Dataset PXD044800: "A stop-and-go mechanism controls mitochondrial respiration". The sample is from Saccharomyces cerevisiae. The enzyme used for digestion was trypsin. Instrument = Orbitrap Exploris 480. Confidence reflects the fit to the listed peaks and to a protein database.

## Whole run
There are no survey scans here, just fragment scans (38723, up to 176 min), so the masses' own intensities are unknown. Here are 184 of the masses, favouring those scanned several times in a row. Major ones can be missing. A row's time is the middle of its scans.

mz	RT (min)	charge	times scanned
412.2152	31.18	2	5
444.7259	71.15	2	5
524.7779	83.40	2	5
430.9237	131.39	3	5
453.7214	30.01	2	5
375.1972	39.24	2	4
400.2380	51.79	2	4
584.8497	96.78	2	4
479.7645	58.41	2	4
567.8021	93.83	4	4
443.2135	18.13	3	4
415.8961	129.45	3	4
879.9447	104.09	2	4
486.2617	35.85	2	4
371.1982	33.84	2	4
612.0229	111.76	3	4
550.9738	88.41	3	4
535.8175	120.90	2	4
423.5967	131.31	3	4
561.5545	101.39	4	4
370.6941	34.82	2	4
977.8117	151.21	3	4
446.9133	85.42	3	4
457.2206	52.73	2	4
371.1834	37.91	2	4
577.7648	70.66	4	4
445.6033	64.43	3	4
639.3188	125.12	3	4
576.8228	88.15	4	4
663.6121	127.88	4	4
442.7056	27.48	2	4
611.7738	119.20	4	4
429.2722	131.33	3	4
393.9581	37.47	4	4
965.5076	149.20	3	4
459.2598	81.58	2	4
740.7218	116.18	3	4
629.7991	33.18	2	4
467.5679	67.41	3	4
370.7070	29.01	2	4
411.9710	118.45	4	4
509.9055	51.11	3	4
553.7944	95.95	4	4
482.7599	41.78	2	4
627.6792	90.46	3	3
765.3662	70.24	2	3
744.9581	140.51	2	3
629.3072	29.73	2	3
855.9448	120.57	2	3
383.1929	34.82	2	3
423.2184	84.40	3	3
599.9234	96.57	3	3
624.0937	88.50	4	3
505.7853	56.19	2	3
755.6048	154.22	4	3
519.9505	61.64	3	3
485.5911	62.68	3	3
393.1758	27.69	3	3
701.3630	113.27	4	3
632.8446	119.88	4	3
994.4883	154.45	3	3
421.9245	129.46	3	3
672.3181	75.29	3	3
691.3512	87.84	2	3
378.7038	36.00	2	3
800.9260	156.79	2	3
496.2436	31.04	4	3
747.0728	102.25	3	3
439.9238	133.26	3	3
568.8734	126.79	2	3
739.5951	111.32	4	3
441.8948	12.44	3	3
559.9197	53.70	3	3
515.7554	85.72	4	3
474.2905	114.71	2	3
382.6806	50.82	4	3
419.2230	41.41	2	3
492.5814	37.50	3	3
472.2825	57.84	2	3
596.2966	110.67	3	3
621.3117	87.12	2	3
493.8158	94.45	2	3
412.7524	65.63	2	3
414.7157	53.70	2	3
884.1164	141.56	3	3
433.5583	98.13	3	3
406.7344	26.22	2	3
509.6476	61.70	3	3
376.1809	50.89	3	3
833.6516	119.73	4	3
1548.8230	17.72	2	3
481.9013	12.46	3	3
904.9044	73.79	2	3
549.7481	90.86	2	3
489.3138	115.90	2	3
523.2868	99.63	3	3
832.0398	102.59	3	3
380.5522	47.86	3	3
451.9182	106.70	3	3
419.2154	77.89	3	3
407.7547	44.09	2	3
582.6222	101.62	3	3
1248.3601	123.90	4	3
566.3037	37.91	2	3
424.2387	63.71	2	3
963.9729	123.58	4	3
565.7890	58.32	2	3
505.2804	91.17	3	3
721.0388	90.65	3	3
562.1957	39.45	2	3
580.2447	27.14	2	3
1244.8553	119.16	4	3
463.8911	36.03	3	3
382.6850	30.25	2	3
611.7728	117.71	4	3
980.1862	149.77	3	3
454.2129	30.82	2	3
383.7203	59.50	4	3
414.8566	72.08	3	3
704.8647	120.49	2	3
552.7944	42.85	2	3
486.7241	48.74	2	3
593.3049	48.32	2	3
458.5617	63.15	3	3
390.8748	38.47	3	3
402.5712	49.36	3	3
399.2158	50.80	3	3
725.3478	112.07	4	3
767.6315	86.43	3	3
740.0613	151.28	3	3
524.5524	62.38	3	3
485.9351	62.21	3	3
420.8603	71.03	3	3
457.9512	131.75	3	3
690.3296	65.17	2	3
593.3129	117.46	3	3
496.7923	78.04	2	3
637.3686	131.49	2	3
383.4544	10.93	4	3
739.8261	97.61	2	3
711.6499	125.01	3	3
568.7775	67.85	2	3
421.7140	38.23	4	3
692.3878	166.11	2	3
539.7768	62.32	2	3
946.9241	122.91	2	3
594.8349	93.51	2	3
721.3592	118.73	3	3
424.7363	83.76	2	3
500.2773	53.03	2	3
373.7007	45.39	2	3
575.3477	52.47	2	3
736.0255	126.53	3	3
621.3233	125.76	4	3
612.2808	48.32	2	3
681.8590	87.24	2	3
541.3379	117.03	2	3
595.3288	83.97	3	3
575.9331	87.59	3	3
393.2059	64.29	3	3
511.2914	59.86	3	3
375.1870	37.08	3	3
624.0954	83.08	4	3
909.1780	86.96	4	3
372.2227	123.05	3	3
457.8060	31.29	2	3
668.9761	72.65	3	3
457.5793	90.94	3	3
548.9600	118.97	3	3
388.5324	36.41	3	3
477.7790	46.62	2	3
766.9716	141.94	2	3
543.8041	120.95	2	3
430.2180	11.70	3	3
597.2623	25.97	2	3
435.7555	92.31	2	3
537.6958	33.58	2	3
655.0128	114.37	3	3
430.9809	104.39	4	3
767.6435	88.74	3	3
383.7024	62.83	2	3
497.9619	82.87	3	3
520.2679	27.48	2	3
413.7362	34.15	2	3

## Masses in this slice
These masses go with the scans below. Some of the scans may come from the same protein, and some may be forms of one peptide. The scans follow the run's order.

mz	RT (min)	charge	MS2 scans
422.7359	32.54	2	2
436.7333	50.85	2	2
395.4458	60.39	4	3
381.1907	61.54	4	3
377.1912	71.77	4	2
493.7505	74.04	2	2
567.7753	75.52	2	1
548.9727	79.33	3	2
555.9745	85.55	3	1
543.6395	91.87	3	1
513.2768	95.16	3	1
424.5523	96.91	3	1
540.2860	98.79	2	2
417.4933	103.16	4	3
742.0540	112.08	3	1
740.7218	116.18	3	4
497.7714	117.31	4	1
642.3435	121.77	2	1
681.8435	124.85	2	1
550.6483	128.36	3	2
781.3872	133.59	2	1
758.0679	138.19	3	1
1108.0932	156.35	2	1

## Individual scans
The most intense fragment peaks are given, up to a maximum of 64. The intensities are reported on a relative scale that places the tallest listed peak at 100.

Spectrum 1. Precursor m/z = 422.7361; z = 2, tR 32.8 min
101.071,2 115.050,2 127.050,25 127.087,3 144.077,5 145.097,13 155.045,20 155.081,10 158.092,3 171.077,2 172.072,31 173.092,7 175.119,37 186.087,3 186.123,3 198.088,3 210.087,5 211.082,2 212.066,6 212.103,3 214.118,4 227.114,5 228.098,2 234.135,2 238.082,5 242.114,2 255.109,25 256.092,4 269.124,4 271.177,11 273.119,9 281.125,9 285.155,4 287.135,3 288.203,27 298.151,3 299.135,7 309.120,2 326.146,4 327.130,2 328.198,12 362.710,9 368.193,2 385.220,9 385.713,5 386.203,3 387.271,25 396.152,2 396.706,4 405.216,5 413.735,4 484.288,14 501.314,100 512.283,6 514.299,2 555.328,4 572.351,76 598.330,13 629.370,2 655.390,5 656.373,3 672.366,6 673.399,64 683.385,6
Sequence: GNTANVLR
Reliability: 50%
Next best: GNTANVIR (confidence 50%)
Mass alone cannot separate the I and L versions.
Peak assignments for the first candidate: a(2) (144.077) | int TA-CO (145.097) | b(2)-NH3 (155.045) | int TA-H2O (155.081) | y(1)-NH3 (158.092) | b(2) (172.072) | int TA (173.092) | y(1) (175.119) | int AN (186.087) | int NV-CO (186.123) | int NV (214.118) | b(3)-H2O (255.109) | b(3)-NH3 (256.092) | int NTA-H2O (269.124) | y(2)-NH3 (271.177) | b(3) (273.119) | int ANV (285.155) | int NTA (287.135) | y(2) (288.203) | b(4)-H2O (326.146) | b(4)-NH3 (327.130) | y(6)-H2O(2+) (328.198) | y(7)-H2O(2+) (385.220) | y(7)-NH3(2+) (385.713) | int TANV (386.203) | y(3) (387.271) | prec-H2O(2+) (413.735) | y(4)-NH3 (484.288) | y(4) (501.314) | y(5)-NH3 (555.328) | y(5) (572.351) | y(6)-H2O (655.390) | y(6)-NH3 (656.373) | y(6) (673.399)

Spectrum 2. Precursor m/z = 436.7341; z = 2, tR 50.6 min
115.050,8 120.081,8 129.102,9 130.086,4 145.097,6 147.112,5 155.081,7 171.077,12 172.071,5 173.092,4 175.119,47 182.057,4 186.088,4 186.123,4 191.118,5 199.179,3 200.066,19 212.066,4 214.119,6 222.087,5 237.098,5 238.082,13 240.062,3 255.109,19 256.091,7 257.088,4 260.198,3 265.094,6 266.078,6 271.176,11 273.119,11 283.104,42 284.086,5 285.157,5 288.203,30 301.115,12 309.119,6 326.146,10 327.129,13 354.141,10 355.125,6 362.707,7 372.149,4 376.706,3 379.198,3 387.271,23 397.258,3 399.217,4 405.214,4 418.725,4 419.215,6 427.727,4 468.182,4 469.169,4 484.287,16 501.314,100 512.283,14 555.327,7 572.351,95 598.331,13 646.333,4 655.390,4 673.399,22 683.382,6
Sequence: (+27.99)-GNTANVLR
Reliability: 45%
Next best: (+27.99)-GNTANVIR (confidence 45%)
Mass alone cannot separate the I and L versions.
Peak assignments for the first candidate: int TA-CO (145.097) | int TA-H2O (155.081) | a(2) (172.071) | int TA (173.092) | y(1) (175.119) | b(2)-H2O (182.057) | int AN (186.088) | int NV-CO (186.123) | b(2) (200.066) | int NV (214.119) | y(2)-NH3 (271.176) | a(3) (273.119) | b(3)-H2O (283.104) | b(3)-NH3 (284.086) | int ANV (285.157) | y(2) (288.203) | b(3) (301.115) | b(4)-H2O (354.141) | b(4)-NH3 (355.125) | b(4) (372.149) | y(3) (387.271) | prec-H2O(2+) (427.727) | b(5)-H2O (468.182) | b(5)-NH3 (469.169) | y(4)-NH3 (484.287) | y(4) (501.314) | y(5)-NH3 (555.327) | y(5) (572.351) | y(6)-H2O (655.390) | y(6) (673.399)

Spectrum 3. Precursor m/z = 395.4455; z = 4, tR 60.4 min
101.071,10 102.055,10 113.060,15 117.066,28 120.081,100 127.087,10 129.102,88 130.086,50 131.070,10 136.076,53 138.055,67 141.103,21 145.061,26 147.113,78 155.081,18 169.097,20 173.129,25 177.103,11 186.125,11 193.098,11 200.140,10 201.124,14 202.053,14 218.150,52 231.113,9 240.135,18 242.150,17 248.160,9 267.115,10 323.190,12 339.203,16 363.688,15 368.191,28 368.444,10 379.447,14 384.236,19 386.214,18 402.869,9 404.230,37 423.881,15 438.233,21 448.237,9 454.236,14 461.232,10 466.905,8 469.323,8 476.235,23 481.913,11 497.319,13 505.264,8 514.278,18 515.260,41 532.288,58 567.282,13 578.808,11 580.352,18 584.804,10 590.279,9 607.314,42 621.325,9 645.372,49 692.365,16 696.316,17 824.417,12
Sequence: AM(+15.99)FGFK(+57.02)KEEGYAK
Reliability: 65%
Next best: AM(+15.99)FGFKK(+57.02)EEGYAK (confidence 5%); something else (confidence 30%)
The fragments leave the site open.
Peak assignments for the first candidate: Imm-E (102.055) | Imm-F (120.081) | y(1)-H2O (129.102) | y(1)-NH3 (130.086) | Imm-Y (136.076) | y(1) (147.113) | b(2)-CH4SO (155.081) | y(2)-H2O (200.140) | y(2)-NH3 (201.124) | y(2) (218.150) | prec-CH4SO(4+) (379.447) | y(4) (438.233) | y(11)(3+) (454.236) | y(8)(2+) (505.264) | y(5) (567.282) | y(9)(2+) (578.808) | y(10)(2+) (607.314) | y(6) (696.316) | y(7) (824.417)

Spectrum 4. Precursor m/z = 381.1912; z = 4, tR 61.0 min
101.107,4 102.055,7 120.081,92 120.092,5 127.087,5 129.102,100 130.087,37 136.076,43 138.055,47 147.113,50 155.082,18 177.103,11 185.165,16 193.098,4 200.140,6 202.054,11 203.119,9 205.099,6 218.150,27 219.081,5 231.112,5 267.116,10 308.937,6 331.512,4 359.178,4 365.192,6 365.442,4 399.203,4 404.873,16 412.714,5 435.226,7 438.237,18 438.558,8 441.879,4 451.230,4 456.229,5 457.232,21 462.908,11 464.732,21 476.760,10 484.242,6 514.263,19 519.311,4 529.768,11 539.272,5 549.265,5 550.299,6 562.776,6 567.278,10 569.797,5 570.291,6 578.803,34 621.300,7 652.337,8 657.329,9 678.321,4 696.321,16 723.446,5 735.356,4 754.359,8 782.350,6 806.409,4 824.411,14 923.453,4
Sequence: AM(+15.99)FGFKKEEGYAK
Reliability: 99%
Peak assignments: Imm-K (101.107) | Imm-E (102.055) | Imm-F (120.081) | y(1)-H2O (129.102) | y(1)-NH3 (130.087) | Imm-Y (136.076) | y(1) (147.113) | b(2)-CH4SO (155.082) | int FG-CO (177.103) | y(2)-H2O (200.140) | int FG (205.099) | y(2) (218.150) | b(2) (219.081) | prec-CH4SO(4+) (365.192) | prec-CH4SO(4+) 13C (365.442) | y(7)(2+) (412.714) | y(11)(3+) (435.226) | y(4) (438.237) | y(8)(2+) (476.760) | y(12)(3+) (484.242) | y(5)-H2O (549.265) | y(9)(2+) (550.299) | y(5) (567.278) | y(10)-H2O(2+) (569.797) | y(10)-NH3(2+) (570.291) | y(10)(2+) (578.803) | y(11)(2+) (652.337) | y(6)-H2O (678.321) | y(6) (696.321) | y(7)-H2O (806.409) | y(7) (824.411)

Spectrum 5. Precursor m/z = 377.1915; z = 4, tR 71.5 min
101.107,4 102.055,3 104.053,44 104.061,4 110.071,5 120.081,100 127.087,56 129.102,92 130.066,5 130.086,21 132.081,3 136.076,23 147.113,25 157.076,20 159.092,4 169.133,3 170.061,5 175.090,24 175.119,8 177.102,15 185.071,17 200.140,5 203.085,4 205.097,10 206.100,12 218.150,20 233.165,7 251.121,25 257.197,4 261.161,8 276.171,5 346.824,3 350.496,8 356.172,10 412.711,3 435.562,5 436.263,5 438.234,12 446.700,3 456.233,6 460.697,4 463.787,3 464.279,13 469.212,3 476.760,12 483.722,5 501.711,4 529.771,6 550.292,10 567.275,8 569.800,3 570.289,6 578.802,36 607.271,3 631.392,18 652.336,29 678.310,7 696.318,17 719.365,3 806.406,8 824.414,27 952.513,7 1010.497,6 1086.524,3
Against scan 4, this peptide measures about 16.00 Da lighter. Recurring here: that scan's y(5), y(6), y(7), y(7)(2+), y(8)(2+), y(9)(2+), y(10)(2+) and y(11)(2+). Moved by the same mass: scan 4's b(2) to 203.085.
Sequence: AMFGFKKEEGYAK
Reliability: 99%
Peak assignments: Imm-K (101.107) | Imm-E (102.055) | Imm-M (104.053) | Imm-F (120.081) | y(1)-H2O (129.102) | y(1)-NH3 (130.086) | Imm-Y (136.076) | y(1) (147.113) | a(2) (175.090) | int FG-CO (177.102) | b(2)-H2O (185.071) | y(2)-H2O (200.140) | b(2) (203.085) | int FG (205.097) | y(2) (218.150) | int KK (257.197) | int FK (276.171) | y(7)(2+) (412.711) | y(4) (438.234) | y(8)(2+) (476.760) | y(9)(2+) (550.292) | y(5) (567.275) | y(10)-H2O(2+) (569.800) | y(10)-NH3(2+) (570.289) | y(10)(2+) (578.802) | y(11)(2+) (652.336) | y(6)-H2O (678.310) | y(6) (696.318) | y(7)-H2O (806.406) | y(7) (824.414) | y(8) (952.513)

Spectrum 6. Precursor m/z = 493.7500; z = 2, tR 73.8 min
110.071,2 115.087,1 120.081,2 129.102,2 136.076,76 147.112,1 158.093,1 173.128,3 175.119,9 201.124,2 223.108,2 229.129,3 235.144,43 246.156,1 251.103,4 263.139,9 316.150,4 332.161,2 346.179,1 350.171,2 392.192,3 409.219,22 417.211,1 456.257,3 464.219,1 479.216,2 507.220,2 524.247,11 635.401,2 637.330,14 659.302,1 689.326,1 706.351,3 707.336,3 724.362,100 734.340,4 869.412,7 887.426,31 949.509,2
Sequence: VYSLDYAR
Reliability: 99%
Peak assignments: Imm-Y (136.076) | y(1)-NH3 (158.093) | int SL-CO (173.128) | y(1) (175.119) | int SL (201.124) | int YS-CO (223.108) | y(2)-NH3 (229.129) | a(2) (235.144) | y(2) (246.156) | int YS (251.103) | b(2) (263.139) | int SLD (316.150) | b(3)-H2O (332.161) | b(3) (350.171) | y(3)-NH3 (392.192) | y(3) (409.219) | int YSLD (479.216) | y(4)-NH3 (507.220) | y(4) (524.247) | y(5) (637.330) | y(6)-H2O (706.351) | y(6)-NH3 (707.336) | y(6) (724.362) | y(7)-H2O (869.412) | y(7) (887.426)

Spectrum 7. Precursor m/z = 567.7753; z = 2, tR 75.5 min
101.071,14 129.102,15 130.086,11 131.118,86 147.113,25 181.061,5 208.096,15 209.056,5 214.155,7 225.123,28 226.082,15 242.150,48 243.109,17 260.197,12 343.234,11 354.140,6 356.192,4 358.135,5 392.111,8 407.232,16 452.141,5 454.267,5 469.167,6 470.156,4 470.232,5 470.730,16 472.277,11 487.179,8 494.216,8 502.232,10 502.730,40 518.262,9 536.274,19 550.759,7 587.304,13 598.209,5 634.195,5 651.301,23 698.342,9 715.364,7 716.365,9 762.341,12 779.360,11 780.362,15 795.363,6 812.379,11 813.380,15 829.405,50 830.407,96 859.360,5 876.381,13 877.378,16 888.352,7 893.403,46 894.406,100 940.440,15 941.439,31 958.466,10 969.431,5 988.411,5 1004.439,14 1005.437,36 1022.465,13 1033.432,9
Sequence: IQNQDEM(+15.99)LK
Reliability: 50%
Next best: IQNQDEM(+15.99)IK (confidence 50%)
Mass alone cannot separate the I and L versions.
Peak assignments for the first candidate: Imm-Q (101.071) | y(1)-H2O (129.102) | y(1)-NH3 (130.086) | y(1) (147.113) | a(2) (214.155) | b(2)-NH3 (225.123) | b(2) (242.150) | y(2) (260.197) | y(3)-CH4SO (343.234) | b(3) (356.192) | int NQD (358.135) | int DEM(+15.99) (392.111) | y(3) (407.232) | y(4)-CH4SO (472.277) | int NQDE (487.179) | y(8)-H2O(2+) (502.232) | y(4)-H2O (518.262) | y(4) (536.274) | y(5)-CH4SO (587.304) | y(5) (651.301) | y(6)-CH4SO (715.364) | y(6) (779.360) | y(7)-CH4SO (829.405) | y(7)-NH3 (876.381) | y(7) (893.403) | y(8)-NH3 (1004.439)

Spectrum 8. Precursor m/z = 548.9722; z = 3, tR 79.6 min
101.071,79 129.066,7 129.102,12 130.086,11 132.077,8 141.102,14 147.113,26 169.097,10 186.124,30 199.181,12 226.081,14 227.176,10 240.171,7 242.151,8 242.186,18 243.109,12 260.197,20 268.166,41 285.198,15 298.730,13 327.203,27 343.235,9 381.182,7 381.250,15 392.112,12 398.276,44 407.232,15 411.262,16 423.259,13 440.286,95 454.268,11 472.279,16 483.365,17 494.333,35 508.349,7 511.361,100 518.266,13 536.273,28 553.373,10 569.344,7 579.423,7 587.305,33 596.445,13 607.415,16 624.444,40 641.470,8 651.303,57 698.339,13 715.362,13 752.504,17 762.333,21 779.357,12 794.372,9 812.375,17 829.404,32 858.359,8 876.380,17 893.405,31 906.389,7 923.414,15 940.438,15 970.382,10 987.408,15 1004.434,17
Sequence: VK(+57.02)LLIQNQDEM(+15.99)LK
Reliability: 30%
Next best: (+57.02)-VKLLIQNQDEM(+15.99)LK (confidence 20%); (+57.02)-VKILIQNQDEM(+15.99)IK (confidence 20%); something else (confidence 30%)
Peak assignments for the first candidate: Imm-Q (101.071) | y(1)-H2O (129.102) | y(1)-NH3 (130.086) | y(1) (147.113) | int LL-CO (199.181) | int LL (227.176) | int IQ (242.151) | y(2)-H2O (242.186) | int QN (243.109) | y(2) (260.197) | b(2)-NH3 (268.166) | y(3)-CH4SO (343.235) | y(6)-H2O(2+) (381.182) | b(3)-NH3 (381.250) | int DEM(+15.99) (392.112) | b(3) (398.276) | y(3) (407.232) | y(4)-CH4SO (472.279) | a(4) (483.365) | b(4)-NH3 (494.333) | b(4) (511.361) | y(4)-H2O (518.266) | y(4) (536.273) | y(5)-CH4SO (587.305) | b(5)-NH3 (607.415) | b(5) (624.444) | y(5) (651.303) | y(6)-CH4SO (715.362) | b(6) (752.504) | y(6)-NH3 (762.333) | y(6) (779.357) | y(7)-CH4SO (829.404) | y(7)-NH3 (876.380) | y(7) (893.405) | y(8)-NH3 (1004.434)

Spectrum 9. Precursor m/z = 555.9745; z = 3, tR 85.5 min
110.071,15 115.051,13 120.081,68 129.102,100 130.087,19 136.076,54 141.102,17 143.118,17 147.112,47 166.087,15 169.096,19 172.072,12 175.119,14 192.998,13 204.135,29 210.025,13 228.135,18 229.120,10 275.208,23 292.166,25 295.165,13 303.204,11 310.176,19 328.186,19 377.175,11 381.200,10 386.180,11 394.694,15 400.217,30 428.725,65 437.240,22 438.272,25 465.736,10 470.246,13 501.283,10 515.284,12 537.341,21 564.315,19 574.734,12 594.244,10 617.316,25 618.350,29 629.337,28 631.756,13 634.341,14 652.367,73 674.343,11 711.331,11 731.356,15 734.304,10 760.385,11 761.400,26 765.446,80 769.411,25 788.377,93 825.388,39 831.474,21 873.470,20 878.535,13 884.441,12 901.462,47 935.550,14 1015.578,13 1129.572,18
Sequence: GGARQFNGLIDVYKK
Reliability: 99%
Peak assignments: b(2) (115.051) | Imm-F (120.081) | y(1)-H2O (129.102) | y(1)-NH3 (130.087) | Imm-Y (136.076) | y(1) (147.112) | int NG (172.072) | int ID (229.120) | y(2) (275.208) | int YK (292.166) | int IDV (328.186) | b(8)-NH3(2+) (386.180) | b(8)(2+) (394.694) | y(3) (438.272) | b(5) (470.246) | y(4) (537.341) | b(6) (617.316) | y(5) (652.367) | b(7) (731.356) | a(8) (760.385) | y(6) (765.446) | b(8) (788.377) | a(9) (873.470) | y(7) (878.535) | b(9)-NH3 (884.441) | b(9) (901.462) | y(8) (935.550) | b(11) (1129.572)

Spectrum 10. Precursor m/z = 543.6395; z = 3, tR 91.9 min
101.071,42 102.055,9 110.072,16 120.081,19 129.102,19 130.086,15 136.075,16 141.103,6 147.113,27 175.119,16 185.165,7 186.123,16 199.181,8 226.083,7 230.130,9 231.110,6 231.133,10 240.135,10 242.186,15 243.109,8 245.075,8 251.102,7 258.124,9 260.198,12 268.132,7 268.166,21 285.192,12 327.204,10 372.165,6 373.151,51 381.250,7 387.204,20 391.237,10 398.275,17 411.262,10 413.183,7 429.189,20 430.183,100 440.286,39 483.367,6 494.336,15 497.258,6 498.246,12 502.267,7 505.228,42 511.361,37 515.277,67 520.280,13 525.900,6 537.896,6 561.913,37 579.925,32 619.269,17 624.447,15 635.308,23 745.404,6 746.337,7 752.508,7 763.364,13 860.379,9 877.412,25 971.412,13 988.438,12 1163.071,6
Sequence: VK(+57.02)LLIQNQDEMLK
Reliability: 50%
Next best: (+57.02)-VKLLIQNQDEMLK (confidence 10%); (+57.02)-VKILIQNQDEMIK (confidence 10%); something else (confidence 30%)
Peak assignments for the first candidate: Imm-Q (101.071) | Imm-E (102.055) | y(1)-H2O (129.102) | y(1)-NH3 (130.086) | y(1) (147.113) | y(2)-H2O (242.186) | y(2) (260.198) | b(2)-NH3 (268.166) | b(2) (285.192) | b(3)-NH3 (381.250) | y(3) (391.237) | b(3) (398.275) | a(4) (483.367) | b(4)-NH3 (494.336) | y(4)-H2O (502.267) | b(4) (511.361) | y(4) (520.280) | b(5) (624.447) | y(5) (635.308) | y(6)-NH3 (746.337) | b(6) (752.508) | y(6) (763.364) | y(7)-NH3 (860.379) | y(7) (877.412) | y(8)-NH3 (988.438)

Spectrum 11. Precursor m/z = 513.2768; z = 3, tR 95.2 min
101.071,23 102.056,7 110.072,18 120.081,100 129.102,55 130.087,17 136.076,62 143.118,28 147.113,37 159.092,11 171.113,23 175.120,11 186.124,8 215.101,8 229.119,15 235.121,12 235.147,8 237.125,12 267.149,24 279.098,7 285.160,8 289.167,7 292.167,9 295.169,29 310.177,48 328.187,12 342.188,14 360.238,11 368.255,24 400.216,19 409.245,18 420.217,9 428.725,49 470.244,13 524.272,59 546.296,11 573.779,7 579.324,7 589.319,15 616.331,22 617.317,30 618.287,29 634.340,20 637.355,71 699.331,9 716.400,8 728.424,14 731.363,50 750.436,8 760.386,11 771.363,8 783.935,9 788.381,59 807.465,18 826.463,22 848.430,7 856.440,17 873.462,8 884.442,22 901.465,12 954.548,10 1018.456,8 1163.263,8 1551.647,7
Against scan 9, the neutral mass is about 128.09 Da lighter. The peaks in common include that scan's b(5), b(6), b(7), b(8), b(9) and y(1). Moved by the same mass: scan 9's y(3) to 310.177 (y(2) here), y(4) to 409.245 (y(3) here), y(5) to 524.272 (y(4) here), y(6) to 637.355 (y(5) here), y(7) to 750.436 (y(6) here).
Sequence: GGARQFNGLIDVYK
Reliability: 99%
Peak assignments: Imm-Q (101.071) | Imm-F (120.081) | y(1)-H2O (129.102) | y(1)-NH3 (130.087) | Imm-Y (136.076) | int GL-CO (143.118) | y(1) (147.113) | int GL (171.113) | int DV (215.101) | int ID (229.119) | y(2)-H2O (292.167) | y(2) (310.177) | int IDV (328.187) | b(4) (342.188) | y(3) (409.245) | b(5) (470.244) | y(4) (524.272) | a(6) (589.319) | b(6) (617.317) | y(5) (637.355) | b(7) (731.363) | y(6) (750.436) | a(8) (760.386) | b(8) (788.381) | y(7) (807.465) | b(9)-NH3 (884.442) | b(9) (901.465)

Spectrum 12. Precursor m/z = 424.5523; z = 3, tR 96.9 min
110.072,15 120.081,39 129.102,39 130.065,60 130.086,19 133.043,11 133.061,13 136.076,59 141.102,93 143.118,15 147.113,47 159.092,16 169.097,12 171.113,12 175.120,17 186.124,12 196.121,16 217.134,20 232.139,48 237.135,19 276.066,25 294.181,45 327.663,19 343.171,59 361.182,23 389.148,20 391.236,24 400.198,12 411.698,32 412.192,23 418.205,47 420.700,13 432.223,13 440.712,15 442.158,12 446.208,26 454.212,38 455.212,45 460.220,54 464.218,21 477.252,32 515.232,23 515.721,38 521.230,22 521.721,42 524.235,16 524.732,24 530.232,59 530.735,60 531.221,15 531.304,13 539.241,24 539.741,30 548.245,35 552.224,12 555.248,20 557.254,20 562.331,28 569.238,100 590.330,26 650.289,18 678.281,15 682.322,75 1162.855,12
Sequence: K(+57.02)YAGILDC(+57.02)FK
Reliability: 70%
Next best: (+57.02)-KYAGILDC(+57.02)FK (confidence 20%)
The fragments leave the site open.
Peak assignments for the first candidate: Imm-F (120.081) | y(1)-H2O (129.102) | y(1)-NH3 (130.086) | Imm-C(cam) (133.043) | Imm-Y (136.076) | y(1) (147.113) | y(2) (294.181) | int LDC(+57.02) (389.148) | y(7)-NH3(2+) (418.205) | y(3) (454.212) | b(4)-NH3 (460.220) | a(5) (562.331) | y(4) (569.238) | b(5) (590.330) | y(5) (682.322)

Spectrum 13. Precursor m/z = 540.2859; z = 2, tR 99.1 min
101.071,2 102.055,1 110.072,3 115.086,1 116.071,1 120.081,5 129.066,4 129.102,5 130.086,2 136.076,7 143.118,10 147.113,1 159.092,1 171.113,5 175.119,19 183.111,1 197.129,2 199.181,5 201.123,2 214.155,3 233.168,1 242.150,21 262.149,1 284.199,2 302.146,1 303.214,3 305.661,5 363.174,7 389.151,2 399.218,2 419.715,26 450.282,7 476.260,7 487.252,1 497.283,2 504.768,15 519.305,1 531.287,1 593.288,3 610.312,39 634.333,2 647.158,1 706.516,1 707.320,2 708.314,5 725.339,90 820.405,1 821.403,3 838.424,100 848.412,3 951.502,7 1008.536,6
Sequence: AGILDC(+57.02)FKR
Reliability: 99%
Peak assignments: a(2) (101.071) | Imm-F (120.081) | b(2) (129.066) | int GI-CO (143.118) | int GI (171.113) | y(1) (175.119) | a(3) (214.155) | b(3) (242.150) | int GIL (284.199) | y(2) (303.214) | y(4)(2+) (305.661) | y(5)(2+) (363.174) | int LDC(+57.02) (389.151) | y(6)(2+) (419.715) | y(3) (450.282) | y(7)(2+) (476.260) | y(8)(2+) (504.768) | prec-H2O(2+) (531.287) | y(4)-NH3 (593.288) | y(4) (610.312) | y(5)-NH3 (708.314) | y(5) (725.339) | y(6)-NH3 (821.403) | y(6) (838.424) | y(7) (951.502) | y(8) (1008.536)

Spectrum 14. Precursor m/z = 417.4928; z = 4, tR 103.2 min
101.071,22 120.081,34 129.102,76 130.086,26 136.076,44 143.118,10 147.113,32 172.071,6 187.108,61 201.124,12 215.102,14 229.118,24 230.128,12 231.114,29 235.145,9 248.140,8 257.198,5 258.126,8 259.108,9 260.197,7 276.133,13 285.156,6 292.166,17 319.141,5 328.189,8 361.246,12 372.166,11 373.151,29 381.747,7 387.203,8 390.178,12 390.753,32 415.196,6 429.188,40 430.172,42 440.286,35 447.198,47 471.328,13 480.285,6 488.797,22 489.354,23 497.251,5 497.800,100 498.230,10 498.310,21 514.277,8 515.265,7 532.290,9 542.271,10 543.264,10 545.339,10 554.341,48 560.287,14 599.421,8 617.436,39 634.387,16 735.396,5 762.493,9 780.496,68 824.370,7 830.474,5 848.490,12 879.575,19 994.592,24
Sequence: QFNGLLDVYKKTLK
Reliability: 50%
Next best: QFNGLIDVYKKTLK (confidence 50%)
Mass alone cannot separate the I and L versions.
Peak assignments for the first candidate: a(1) (101.071) | Imm-F (120.081) | y(1)-H2O (129.102) | y(1)-NH3 (130.086) | Imm-Y (136.076) | y(1) (147.113) | int NG (172.071) | int DV-CO (187.108) | int LD-CO (201.124) | int DV (215.102) | int LD (229.118) | a(2) (248.140) | int KK (257.198) | b(2)-H2O (258.126) | b(2)-NH3 (259.108) | y(2) (260.197) | b(2) (276.133) | int NGL (285.156) | int YK (292.166) | int FNG (319.141) | int LDV (328.189) | y(3) (361.246) | b(3)-H2O (372.166) | b(3)-NH3 (373.151) | y(6)-H2O(2+) (381.747) | b(3) (390.178) | y(6)(2+) (390.753) | b(4)-H2O (429.188) | b(4)-NH3 (430.172) | y(7)(2+) (440.286) | b(4) (447.198) | y(4)-H2O (471.328) | y(8)-H2O(2+) (488.797) | y(8)(2+) (497.800) | a(5) (532.290) | b(5)-H2O (542.271) | y(9)-H2O(2+) (545.339) | y(9)(2+) (554.341) | b(5) (560.287) | y(5)-H2O (599.421) | y(5) (617.436) | y(6)-H2O (762.493) | y(6) (780.496) | y(8) (994.592)

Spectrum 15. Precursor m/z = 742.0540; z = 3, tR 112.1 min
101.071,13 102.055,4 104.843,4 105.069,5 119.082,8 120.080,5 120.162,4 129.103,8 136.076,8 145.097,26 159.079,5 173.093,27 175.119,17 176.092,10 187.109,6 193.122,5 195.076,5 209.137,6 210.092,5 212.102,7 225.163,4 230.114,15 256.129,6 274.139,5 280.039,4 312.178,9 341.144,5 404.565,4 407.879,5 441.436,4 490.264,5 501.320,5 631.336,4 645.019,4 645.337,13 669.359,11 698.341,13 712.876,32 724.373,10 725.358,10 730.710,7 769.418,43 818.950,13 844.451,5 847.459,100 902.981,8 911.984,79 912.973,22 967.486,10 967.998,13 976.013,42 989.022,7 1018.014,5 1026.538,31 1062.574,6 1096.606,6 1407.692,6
Sequence: TATQEGVISFW(+3.99)RGNTANVIR
Reliability: 85%
Next best: something else (confidence 15%)
Peak assignments: Imm-Q (101.071) | Imm-E (102.055) | Imm-F (120.080) | a(2) (145.097) | b(2) (173.093) | y(1) (175.119) | int TQ-H2O (212.102) | int TQ (230.114) | b(3)-H2O (256.129) | b(3) (274.139) | y(4) (501.320) | y(11)(2+) (669.359) | y(12)(2+) (712.876) | y(13)(2+) (769.418) | y(14)(2+) (818.950) | y(15)(2+) (847.459) | y(16)-H2O(2+) (902.981) | y(16)(2+) (911.984) | y(17)(2+) (976.013) | y(18)-NH3(2+) (1018.014) | y(18)(2+) (1026.538)

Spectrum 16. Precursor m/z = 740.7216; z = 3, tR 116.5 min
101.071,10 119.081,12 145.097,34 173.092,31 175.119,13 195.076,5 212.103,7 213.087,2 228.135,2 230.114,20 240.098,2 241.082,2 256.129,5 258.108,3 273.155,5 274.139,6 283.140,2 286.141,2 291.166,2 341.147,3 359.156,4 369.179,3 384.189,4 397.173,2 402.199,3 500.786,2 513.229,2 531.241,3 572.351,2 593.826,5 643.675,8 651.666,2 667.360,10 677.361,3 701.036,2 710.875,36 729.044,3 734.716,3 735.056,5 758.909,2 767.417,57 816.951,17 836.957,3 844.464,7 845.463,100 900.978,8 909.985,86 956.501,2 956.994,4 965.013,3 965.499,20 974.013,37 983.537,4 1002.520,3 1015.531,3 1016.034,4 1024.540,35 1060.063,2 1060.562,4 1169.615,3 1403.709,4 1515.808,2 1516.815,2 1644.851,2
Relative to scan 15, the neutral mass is about 4.00 Da lighter. Recurring here: that scan's b(2), b(3) and y(1). Moved by the same mass, divided by the ion's charge: that scan's y(11)(2+) to 667.360, y(12)(2+) to 710.875, y(13)(2+) to 767.417, y(14)(2+) to 816.951, y(15)(2+) to 845.463.
Sequence: TATQEGVISFWRGNTANVIR
Reliability: 99%
Peak assignments: Imm-Q (101.071) | a(2) (145.097) | b(2) (173.092) | y(1) (175.119) | int TQ-H2O (212.103) | int TQ (230.114) | int QE-H2O (240.098) | b(3)-H2O (256.129) | int QE (258.108) | b(3) (274.139) | int EGV (286.141) | int TQE-H2O (341.147) | int TQE (359.156) | b(4)-H2O (384.189) | b(4) (402.199) | y(9)(2+) (500.786) | b(5)-H2O (513.229) | b(5) (531.241) | y(5) (572.351) | y(10)(2+) (593.826) | y(11)(2+) (667.360) | y(12)(2+) (710.875) | prec-H2O(3+) (734.716) | prec-H2O(3+) 13C (735.056) | y(13)-NH3(2+) (758.909) | y(13)(2+) (767.417) | y(14)(2+) (816.951) | y(15)-NH3(2+) (836.957) | y(8) (844.464) | y(15)(2+) (845.463) | y(16)-H2O(2+) (900.978) | y(16)(2+) (909.985) | y(17)-H2O(2+) (965.013) | y(17)-NH3(2+) (965.499) | y(17)(2+) (974.013) | y(9)-NH3 (983.537) | y(18)-H2O(2+) (1015.531) | y(18)-H2O(2+) 13C (1016.034) | y(18)(2+) (1024.540) | y(19)(2+) (1060.063) | y(19)(2+) 13C (1060.562) | y(10)-NH3 (1169.615) | y(12)-NH3 (1403.709) | y(13)-H2O (1515.808) | y(13)-NH3 (1516.815)

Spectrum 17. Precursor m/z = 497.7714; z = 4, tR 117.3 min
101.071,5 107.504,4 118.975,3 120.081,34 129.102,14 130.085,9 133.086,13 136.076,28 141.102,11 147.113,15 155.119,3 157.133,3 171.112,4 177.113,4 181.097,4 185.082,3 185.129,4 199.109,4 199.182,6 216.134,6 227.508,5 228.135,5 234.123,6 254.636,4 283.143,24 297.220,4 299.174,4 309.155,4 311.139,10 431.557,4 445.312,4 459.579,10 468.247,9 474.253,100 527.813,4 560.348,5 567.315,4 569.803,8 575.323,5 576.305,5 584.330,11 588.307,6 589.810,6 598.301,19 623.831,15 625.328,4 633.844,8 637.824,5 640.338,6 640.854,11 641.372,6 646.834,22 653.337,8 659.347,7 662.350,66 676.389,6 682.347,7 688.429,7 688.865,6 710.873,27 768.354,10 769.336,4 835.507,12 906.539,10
Sequence: YFPTQALNFAFKDK(+57.02)IK
Reliability: 70%
Next best: something else (confidence 30%)
Peak assignments: Imm-Q (101.071) | Imm-F (120.081) | y(1)-H2O (129.102) | y(1)-NH3 (130.085) | Imm-Y (136.076) | y(1) (147.113) | a(2) (283.143) | int ALN (299.174) | b(2) (311.139) | y(3) (445.312) | y(9)-H2O(2+) (575.323) | y(9)(2+) (584.330) | int PTQALN (625.328) | y(11)(2+) (676.389) | y(5) (688.429) | y(6) (835.507) | y(7) (906.539)

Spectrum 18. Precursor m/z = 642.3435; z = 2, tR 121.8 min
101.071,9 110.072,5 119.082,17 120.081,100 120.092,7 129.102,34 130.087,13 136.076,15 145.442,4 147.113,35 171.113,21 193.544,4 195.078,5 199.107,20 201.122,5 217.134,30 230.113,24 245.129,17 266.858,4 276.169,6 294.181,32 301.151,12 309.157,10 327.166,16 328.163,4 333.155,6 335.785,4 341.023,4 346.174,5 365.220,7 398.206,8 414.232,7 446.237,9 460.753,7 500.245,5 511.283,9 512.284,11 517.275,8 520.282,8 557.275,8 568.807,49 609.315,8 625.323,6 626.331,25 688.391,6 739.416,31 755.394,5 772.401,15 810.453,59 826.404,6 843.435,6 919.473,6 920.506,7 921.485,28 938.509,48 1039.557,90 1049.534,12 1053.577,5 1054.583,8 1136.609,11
Sequence: FPTQALNFAFK
Reliability: 99%
Peak assignments: Imm-Q (101.071) | Imm-F (120.081) | y(1)-H2O (129.102) | y(1)-NH3 (130.087) | y(1) (147.113) | int PT-CO (171.113) | int PT (199.107) | a(2) (217.134) | int TQ (230.113) | b(2) (245.129) | y(2)-H2O (276.169) | y(2) (294.181) | int TQA (301.151) | int PTQ-H2O (309.157) | int PTQ (327.166) | b(3)-H2O (328.163) | int NFA (333.155) | b(3) (346.174) | y(3) (365.220) | int PTQA (398.206) | int TQAL (414.232) | int ALNF (446.237) | y(9)-H2O(2+) (511.283) | y(4) (512.284) | y(9)(2+) (520.282) | y(10)(2+) (568.807) | y(5) (626.331) | y(6) (739.416) | b(7) (772.401) | y(7) (810.453) | b(8) (919.473) | y(8)-NH3 (921.485) | y(8) (938.509) | y(9) (1039.557) | y(10) (1136.609)

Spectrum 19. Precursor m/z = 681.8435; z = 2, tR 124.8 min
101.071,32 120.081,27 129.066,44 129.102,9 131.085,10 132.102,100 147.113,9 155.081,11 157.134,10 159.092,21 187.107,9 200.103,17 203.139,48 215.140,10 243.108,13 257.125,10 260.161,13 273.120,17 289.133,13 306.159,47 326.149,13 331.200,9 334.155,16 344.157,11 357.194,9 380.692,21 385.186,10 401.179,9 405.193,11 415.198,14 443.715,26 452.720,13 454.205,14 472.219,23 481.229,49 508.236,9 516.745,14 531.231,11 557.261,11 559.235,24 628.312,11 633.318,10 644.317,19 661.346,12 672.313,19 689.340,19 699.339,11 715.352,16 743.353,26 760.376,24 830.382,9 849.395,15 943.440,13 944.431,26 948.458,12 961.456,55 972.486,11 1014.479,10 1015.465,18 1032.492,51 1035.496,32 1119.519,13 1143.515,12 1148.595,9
Sequence: WFAGNLASGGAAGAL
Reliability: 99%
Peak assignments: int AG-CO (101.071) | Imm-F (120.081) | int AG (129.066) | y(1) (132.102) | Imm-W (159.092) | int GAA (200.103) | y(2) (203.139) | int AGN (243.108) | int GGAA (257.125) | y(3) (260.161) | int ASGG (273.120) | a(2) (306.159) | y(4) (331.200) | b(2) (334.155) | b(3) (405.193) | b(5)-NH3 (559.235) | a(6) (661.346) | b(6)-NH3 (672.313) | b(6) (689.340) | b(7)-NH3 (743.353) | b(7) (760.376) | b(8)-NH3 (830.382) | b(10)-H2O (943.440) | b(10)-NH3 (944.431) | b(10) (961.456) | b(11)-H2O (1014.479) | b(11)-NH3 (1015.465) | b(11) (1032.492) | b(13)-NH3 (1143.515)

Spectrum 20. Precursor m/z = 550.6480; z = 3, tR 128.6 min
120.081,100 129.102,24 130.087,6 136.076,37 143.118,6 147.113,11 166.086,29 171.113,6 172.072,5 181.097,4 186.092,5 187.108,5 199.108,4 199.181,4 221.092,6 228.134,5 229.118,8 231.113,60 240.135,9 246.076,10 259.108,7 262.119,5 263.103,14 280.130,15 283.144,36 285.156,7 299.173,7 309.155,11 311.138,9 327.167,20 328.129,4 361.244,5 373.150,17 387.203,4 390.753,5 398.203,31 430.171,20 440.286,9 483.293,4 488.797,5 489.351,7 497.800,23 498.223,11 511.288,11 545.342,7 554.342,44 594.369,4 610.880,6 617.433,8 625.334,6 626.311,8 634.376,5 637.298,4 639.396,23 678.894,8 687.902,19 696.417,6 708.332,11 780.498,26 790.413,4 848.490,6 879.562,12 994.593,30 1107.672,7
Sequence: (-17.03)-QFNGLLDVYKKTLK
Reliability: 50%
Next best: (-17.03)-QFNGLIDVYKKTLK (confidence 50%)
Mass alone cannot separate the I and L versions.
Peak assignments for the first candidate: Imm-F (120.081) | y(1)-H2O (129.102) | y(1)-NH3 (130.087) | Imm-Y (136.076) | int GL-CO (143.118) | y(1) (147.113) | int GL (171.113) | int NG (172.072) | int LD (229.118) | a(2) (231.113) | b(2) (259.108) | int FN (262.119) | int NGL (285.156) | y(3) (361.244) | b(3) (373.150) | y(6)(2+) (390.753) | b(4) (430.171) | y(7)(2+) (440.286) | y(8)-H2O(2+) (488.797) | y(8)(2+) (497.800) | y(9)-H2O(2+) (545.342) | y(9)(2+) (554.342) | y(10)(2+) (610.880) | y(5) (617.433) | y(11)(2+) (639.396) | y(12)-NH3(2+) (687.902) | y(12)(2+) (696.417) | y(6) (780.498) | y(7) (879.562) | y(8) (994.593) | y(9) (1107.672)

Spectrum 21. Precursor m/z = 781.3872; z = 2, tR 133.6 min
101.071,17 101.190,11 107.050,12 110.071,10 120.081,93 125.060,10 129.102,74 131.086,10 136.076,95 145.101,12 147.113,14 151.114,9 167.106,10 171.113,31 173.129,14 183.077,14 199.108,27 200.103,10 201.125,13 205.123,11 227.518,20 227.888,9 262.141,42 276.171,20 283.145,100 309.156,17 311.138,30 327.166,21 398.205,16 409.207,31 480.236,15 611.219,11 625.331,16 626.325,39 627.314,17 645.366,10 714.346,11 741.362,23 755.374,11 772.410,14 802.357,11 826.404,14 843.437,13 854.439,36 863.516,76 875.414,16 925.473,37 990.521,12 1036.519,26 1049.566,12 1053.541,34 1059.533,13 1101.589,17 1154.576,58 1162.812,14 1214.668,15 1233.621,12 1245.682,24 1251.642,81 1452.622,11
Sequence: YFPTQALNFAFKD
Reliability: 99%
Peak assignments: Imm-Q (101.071) | Imm-F (120.081) | Imm-Y (136.076) | int PT-CO (171.113) | int PT (199.108) | int QA (200.103) | y(2) (262.141) | int FK (276.171) | a(2) (283.145) | int PTQ-H2O (309.156) | b(2) (311.138) | int PTQ (327.166) | int PTQA (398.205) | y(3) (409.207) | y(4) (480.236) | int PTQALN (625.331) | y(11)(2+) (626.325) | y(5) (627.314) | y(6) (741.362) | y(7) (854.439) | y(8) (925.473) | y(9)-NH3 (1036.519) | y(9) (1053.541) | y(10) (1154.576) | y(11)-H2O (1233.621) | y(11) (1251.642)

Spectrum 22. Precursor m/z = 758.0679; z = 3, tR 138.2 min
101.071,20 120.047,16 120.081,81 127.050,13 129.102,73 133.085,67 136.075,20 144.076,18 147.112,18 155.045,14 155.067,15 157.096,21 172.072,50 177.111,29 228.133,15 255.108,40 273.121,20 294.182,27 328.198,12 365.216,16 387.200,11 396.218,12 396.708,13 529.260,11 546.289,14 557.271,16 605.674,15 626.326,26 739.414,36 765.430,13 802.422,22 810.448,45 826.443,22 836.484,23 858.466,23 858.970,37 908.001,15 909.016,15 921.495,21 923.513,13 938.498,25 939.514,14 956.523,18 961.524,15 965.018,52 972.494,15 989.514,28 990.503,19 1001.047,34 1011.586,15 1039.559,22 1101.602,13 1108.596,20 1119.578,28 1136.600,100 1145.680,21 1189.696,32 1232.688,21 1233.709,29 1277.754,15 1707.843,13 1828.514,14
Sequence: GNTANVLRYFPTQALNFAFK
Reliability: 50%
Next best: GNTANVIRYFPTQALNFAFK (confidence 50%)
Mass alone cannot separate the I and L versions.
Peak assignments for the first candidate: Imm-Q (101.071) | Imm-F (120.081) | y(1)-H2O (129.102) | Imm-Y (136.075) | a(2) (144.076) | y(1) (147.112) | b(2)-NH3 (155.045) | b(2) (172.072) | int LN (228.133) | b(3)-H2O (255.108) | b(3) (273.121) | y(2) (294.182) | y(3) (365.216) | b(6) (557.271) | y(5) (626.326) | y(6) (739.414) | y(7) (810.448) | b(8) (826.443) | y(14)(2+) (858.466) | y(14)(2+) 13C (858.970) | y(15)(2+) (908.001) | y(8)-NH3 (921.495) | y(8) (938.498) | y(16)-NH3(2+) (956.523) | a(9) (961.524) | y(16)(2+) (965.018) | b(9)-NH3 (972.494) | b(9) (989.514) | y(9) (1039.559) | a(10) (1108.596) | b(10)-NH3 (1119.578) | b(10) (1136.600)

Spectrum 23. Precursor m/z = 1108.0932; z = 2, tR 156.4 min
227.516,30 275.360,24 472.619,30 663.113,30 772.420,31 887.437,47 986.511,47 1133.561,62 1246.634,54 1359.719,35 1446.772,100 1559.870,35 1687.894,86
Sequence: LASGGAAGALSLLFVYSLDYAR
Reliability: 90%
Peak assignments: y(7) (887.437) | y(8) (986.511) | y(9) (1133.561) | y(10) (1246.634) | y(11) (1359.719) | y(12) (1446.772) | y(13) (1559.870) | y(15) (1687.894)

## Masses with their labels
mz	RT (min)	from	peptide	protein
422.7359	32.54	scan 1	GNTANVLR (I or L uncertain)	PET9 (or a close relative)
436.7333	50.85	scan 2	(+27.99)-GNTANVLR (I or L uncertain)	PET9 (or a close relative)
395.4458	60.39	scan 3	AM(+15.99)FGFK(+57.02)KEEGYAK (uncertain)	PET9, if the peptide is right
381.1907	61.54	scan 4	AM(+15.99)FGFKKEEGYAK	PET9
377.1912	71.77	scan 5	AMFGFKKEEGYAK	PET9
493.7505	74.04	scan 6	VYSLDYAR	PET9 (or a close relative)
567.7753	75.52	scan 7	IQNQDEM(+15.99)LK (I or L uncertain)	PET9 (or a close relative)
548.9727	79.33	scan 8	VK(+57.02)LLIQNQDEM(+15.99)LK (only a guess)	PET9 (or a close relative), if the peptide is right
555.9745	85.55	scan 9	GGARQFNGLIDVYKK	PET9
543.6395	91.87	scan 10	VK(+57.02)LLIQNQDEMLK (uncertain)	PET9 (or a close relative), if the peptide is right
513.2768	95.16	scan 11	GGARQFNGLIDVYK	PET9
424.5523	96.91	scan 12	K(+57.02)YAGILDC(+57.02)FK (site uncertain)	PET9
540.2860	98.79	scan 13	AGILDC(+57.02)FKR	PET9
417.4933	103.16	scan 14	QFNGLLDVYKKTLK (I or L uncertain)	PET9 (or a close relative)
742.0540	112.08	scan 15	TATQEGVISFW(+3.99)RGNTANVIR	PET9
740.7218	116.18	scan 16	TATQEGVISFWRGNTANVIR	PET9
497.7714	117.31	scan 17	YFPTQALNFAFKDK(+57.02)IK (uncertain)	PET9 (or a close relative), if the peptide is right
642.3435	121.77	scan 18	FPTQALNFAFK	PET9 (or a close relative)
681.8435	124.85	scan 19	WFAGNLASGGAAGAL	PET9 (or a close relative)
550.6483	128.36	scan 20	(-17.03)-QFNGLLDVYKKTLK (I or L uncertain)	PET9 (or a close relative)
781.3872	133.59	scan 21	YFPTQALNFAFKD	PET9 (or a close relative)
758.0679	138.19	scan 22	GNTANVLRYFPTQALNFAFK (I or L uncertain)	PET9 (or a close relative)
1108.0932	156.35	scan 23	LASGGAAGALSLLFVYSLDYAR	PET9

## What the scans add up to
- Scans 1, 2, 4, 5, 6, 7, 9, 11, 12, 13, 14, 15, 16, 18, 19, 20, 21, 22 and 23: 15 peptides of ADP,ATP carrier protein 2 (PET9, P18239). These scans cover residues 51-59, 66-109, 113-152 and 165-182 of its 318 residues. 8 of the peptides could also come from a close relative. Scans 3, 8, 10 and 17 may belong here too.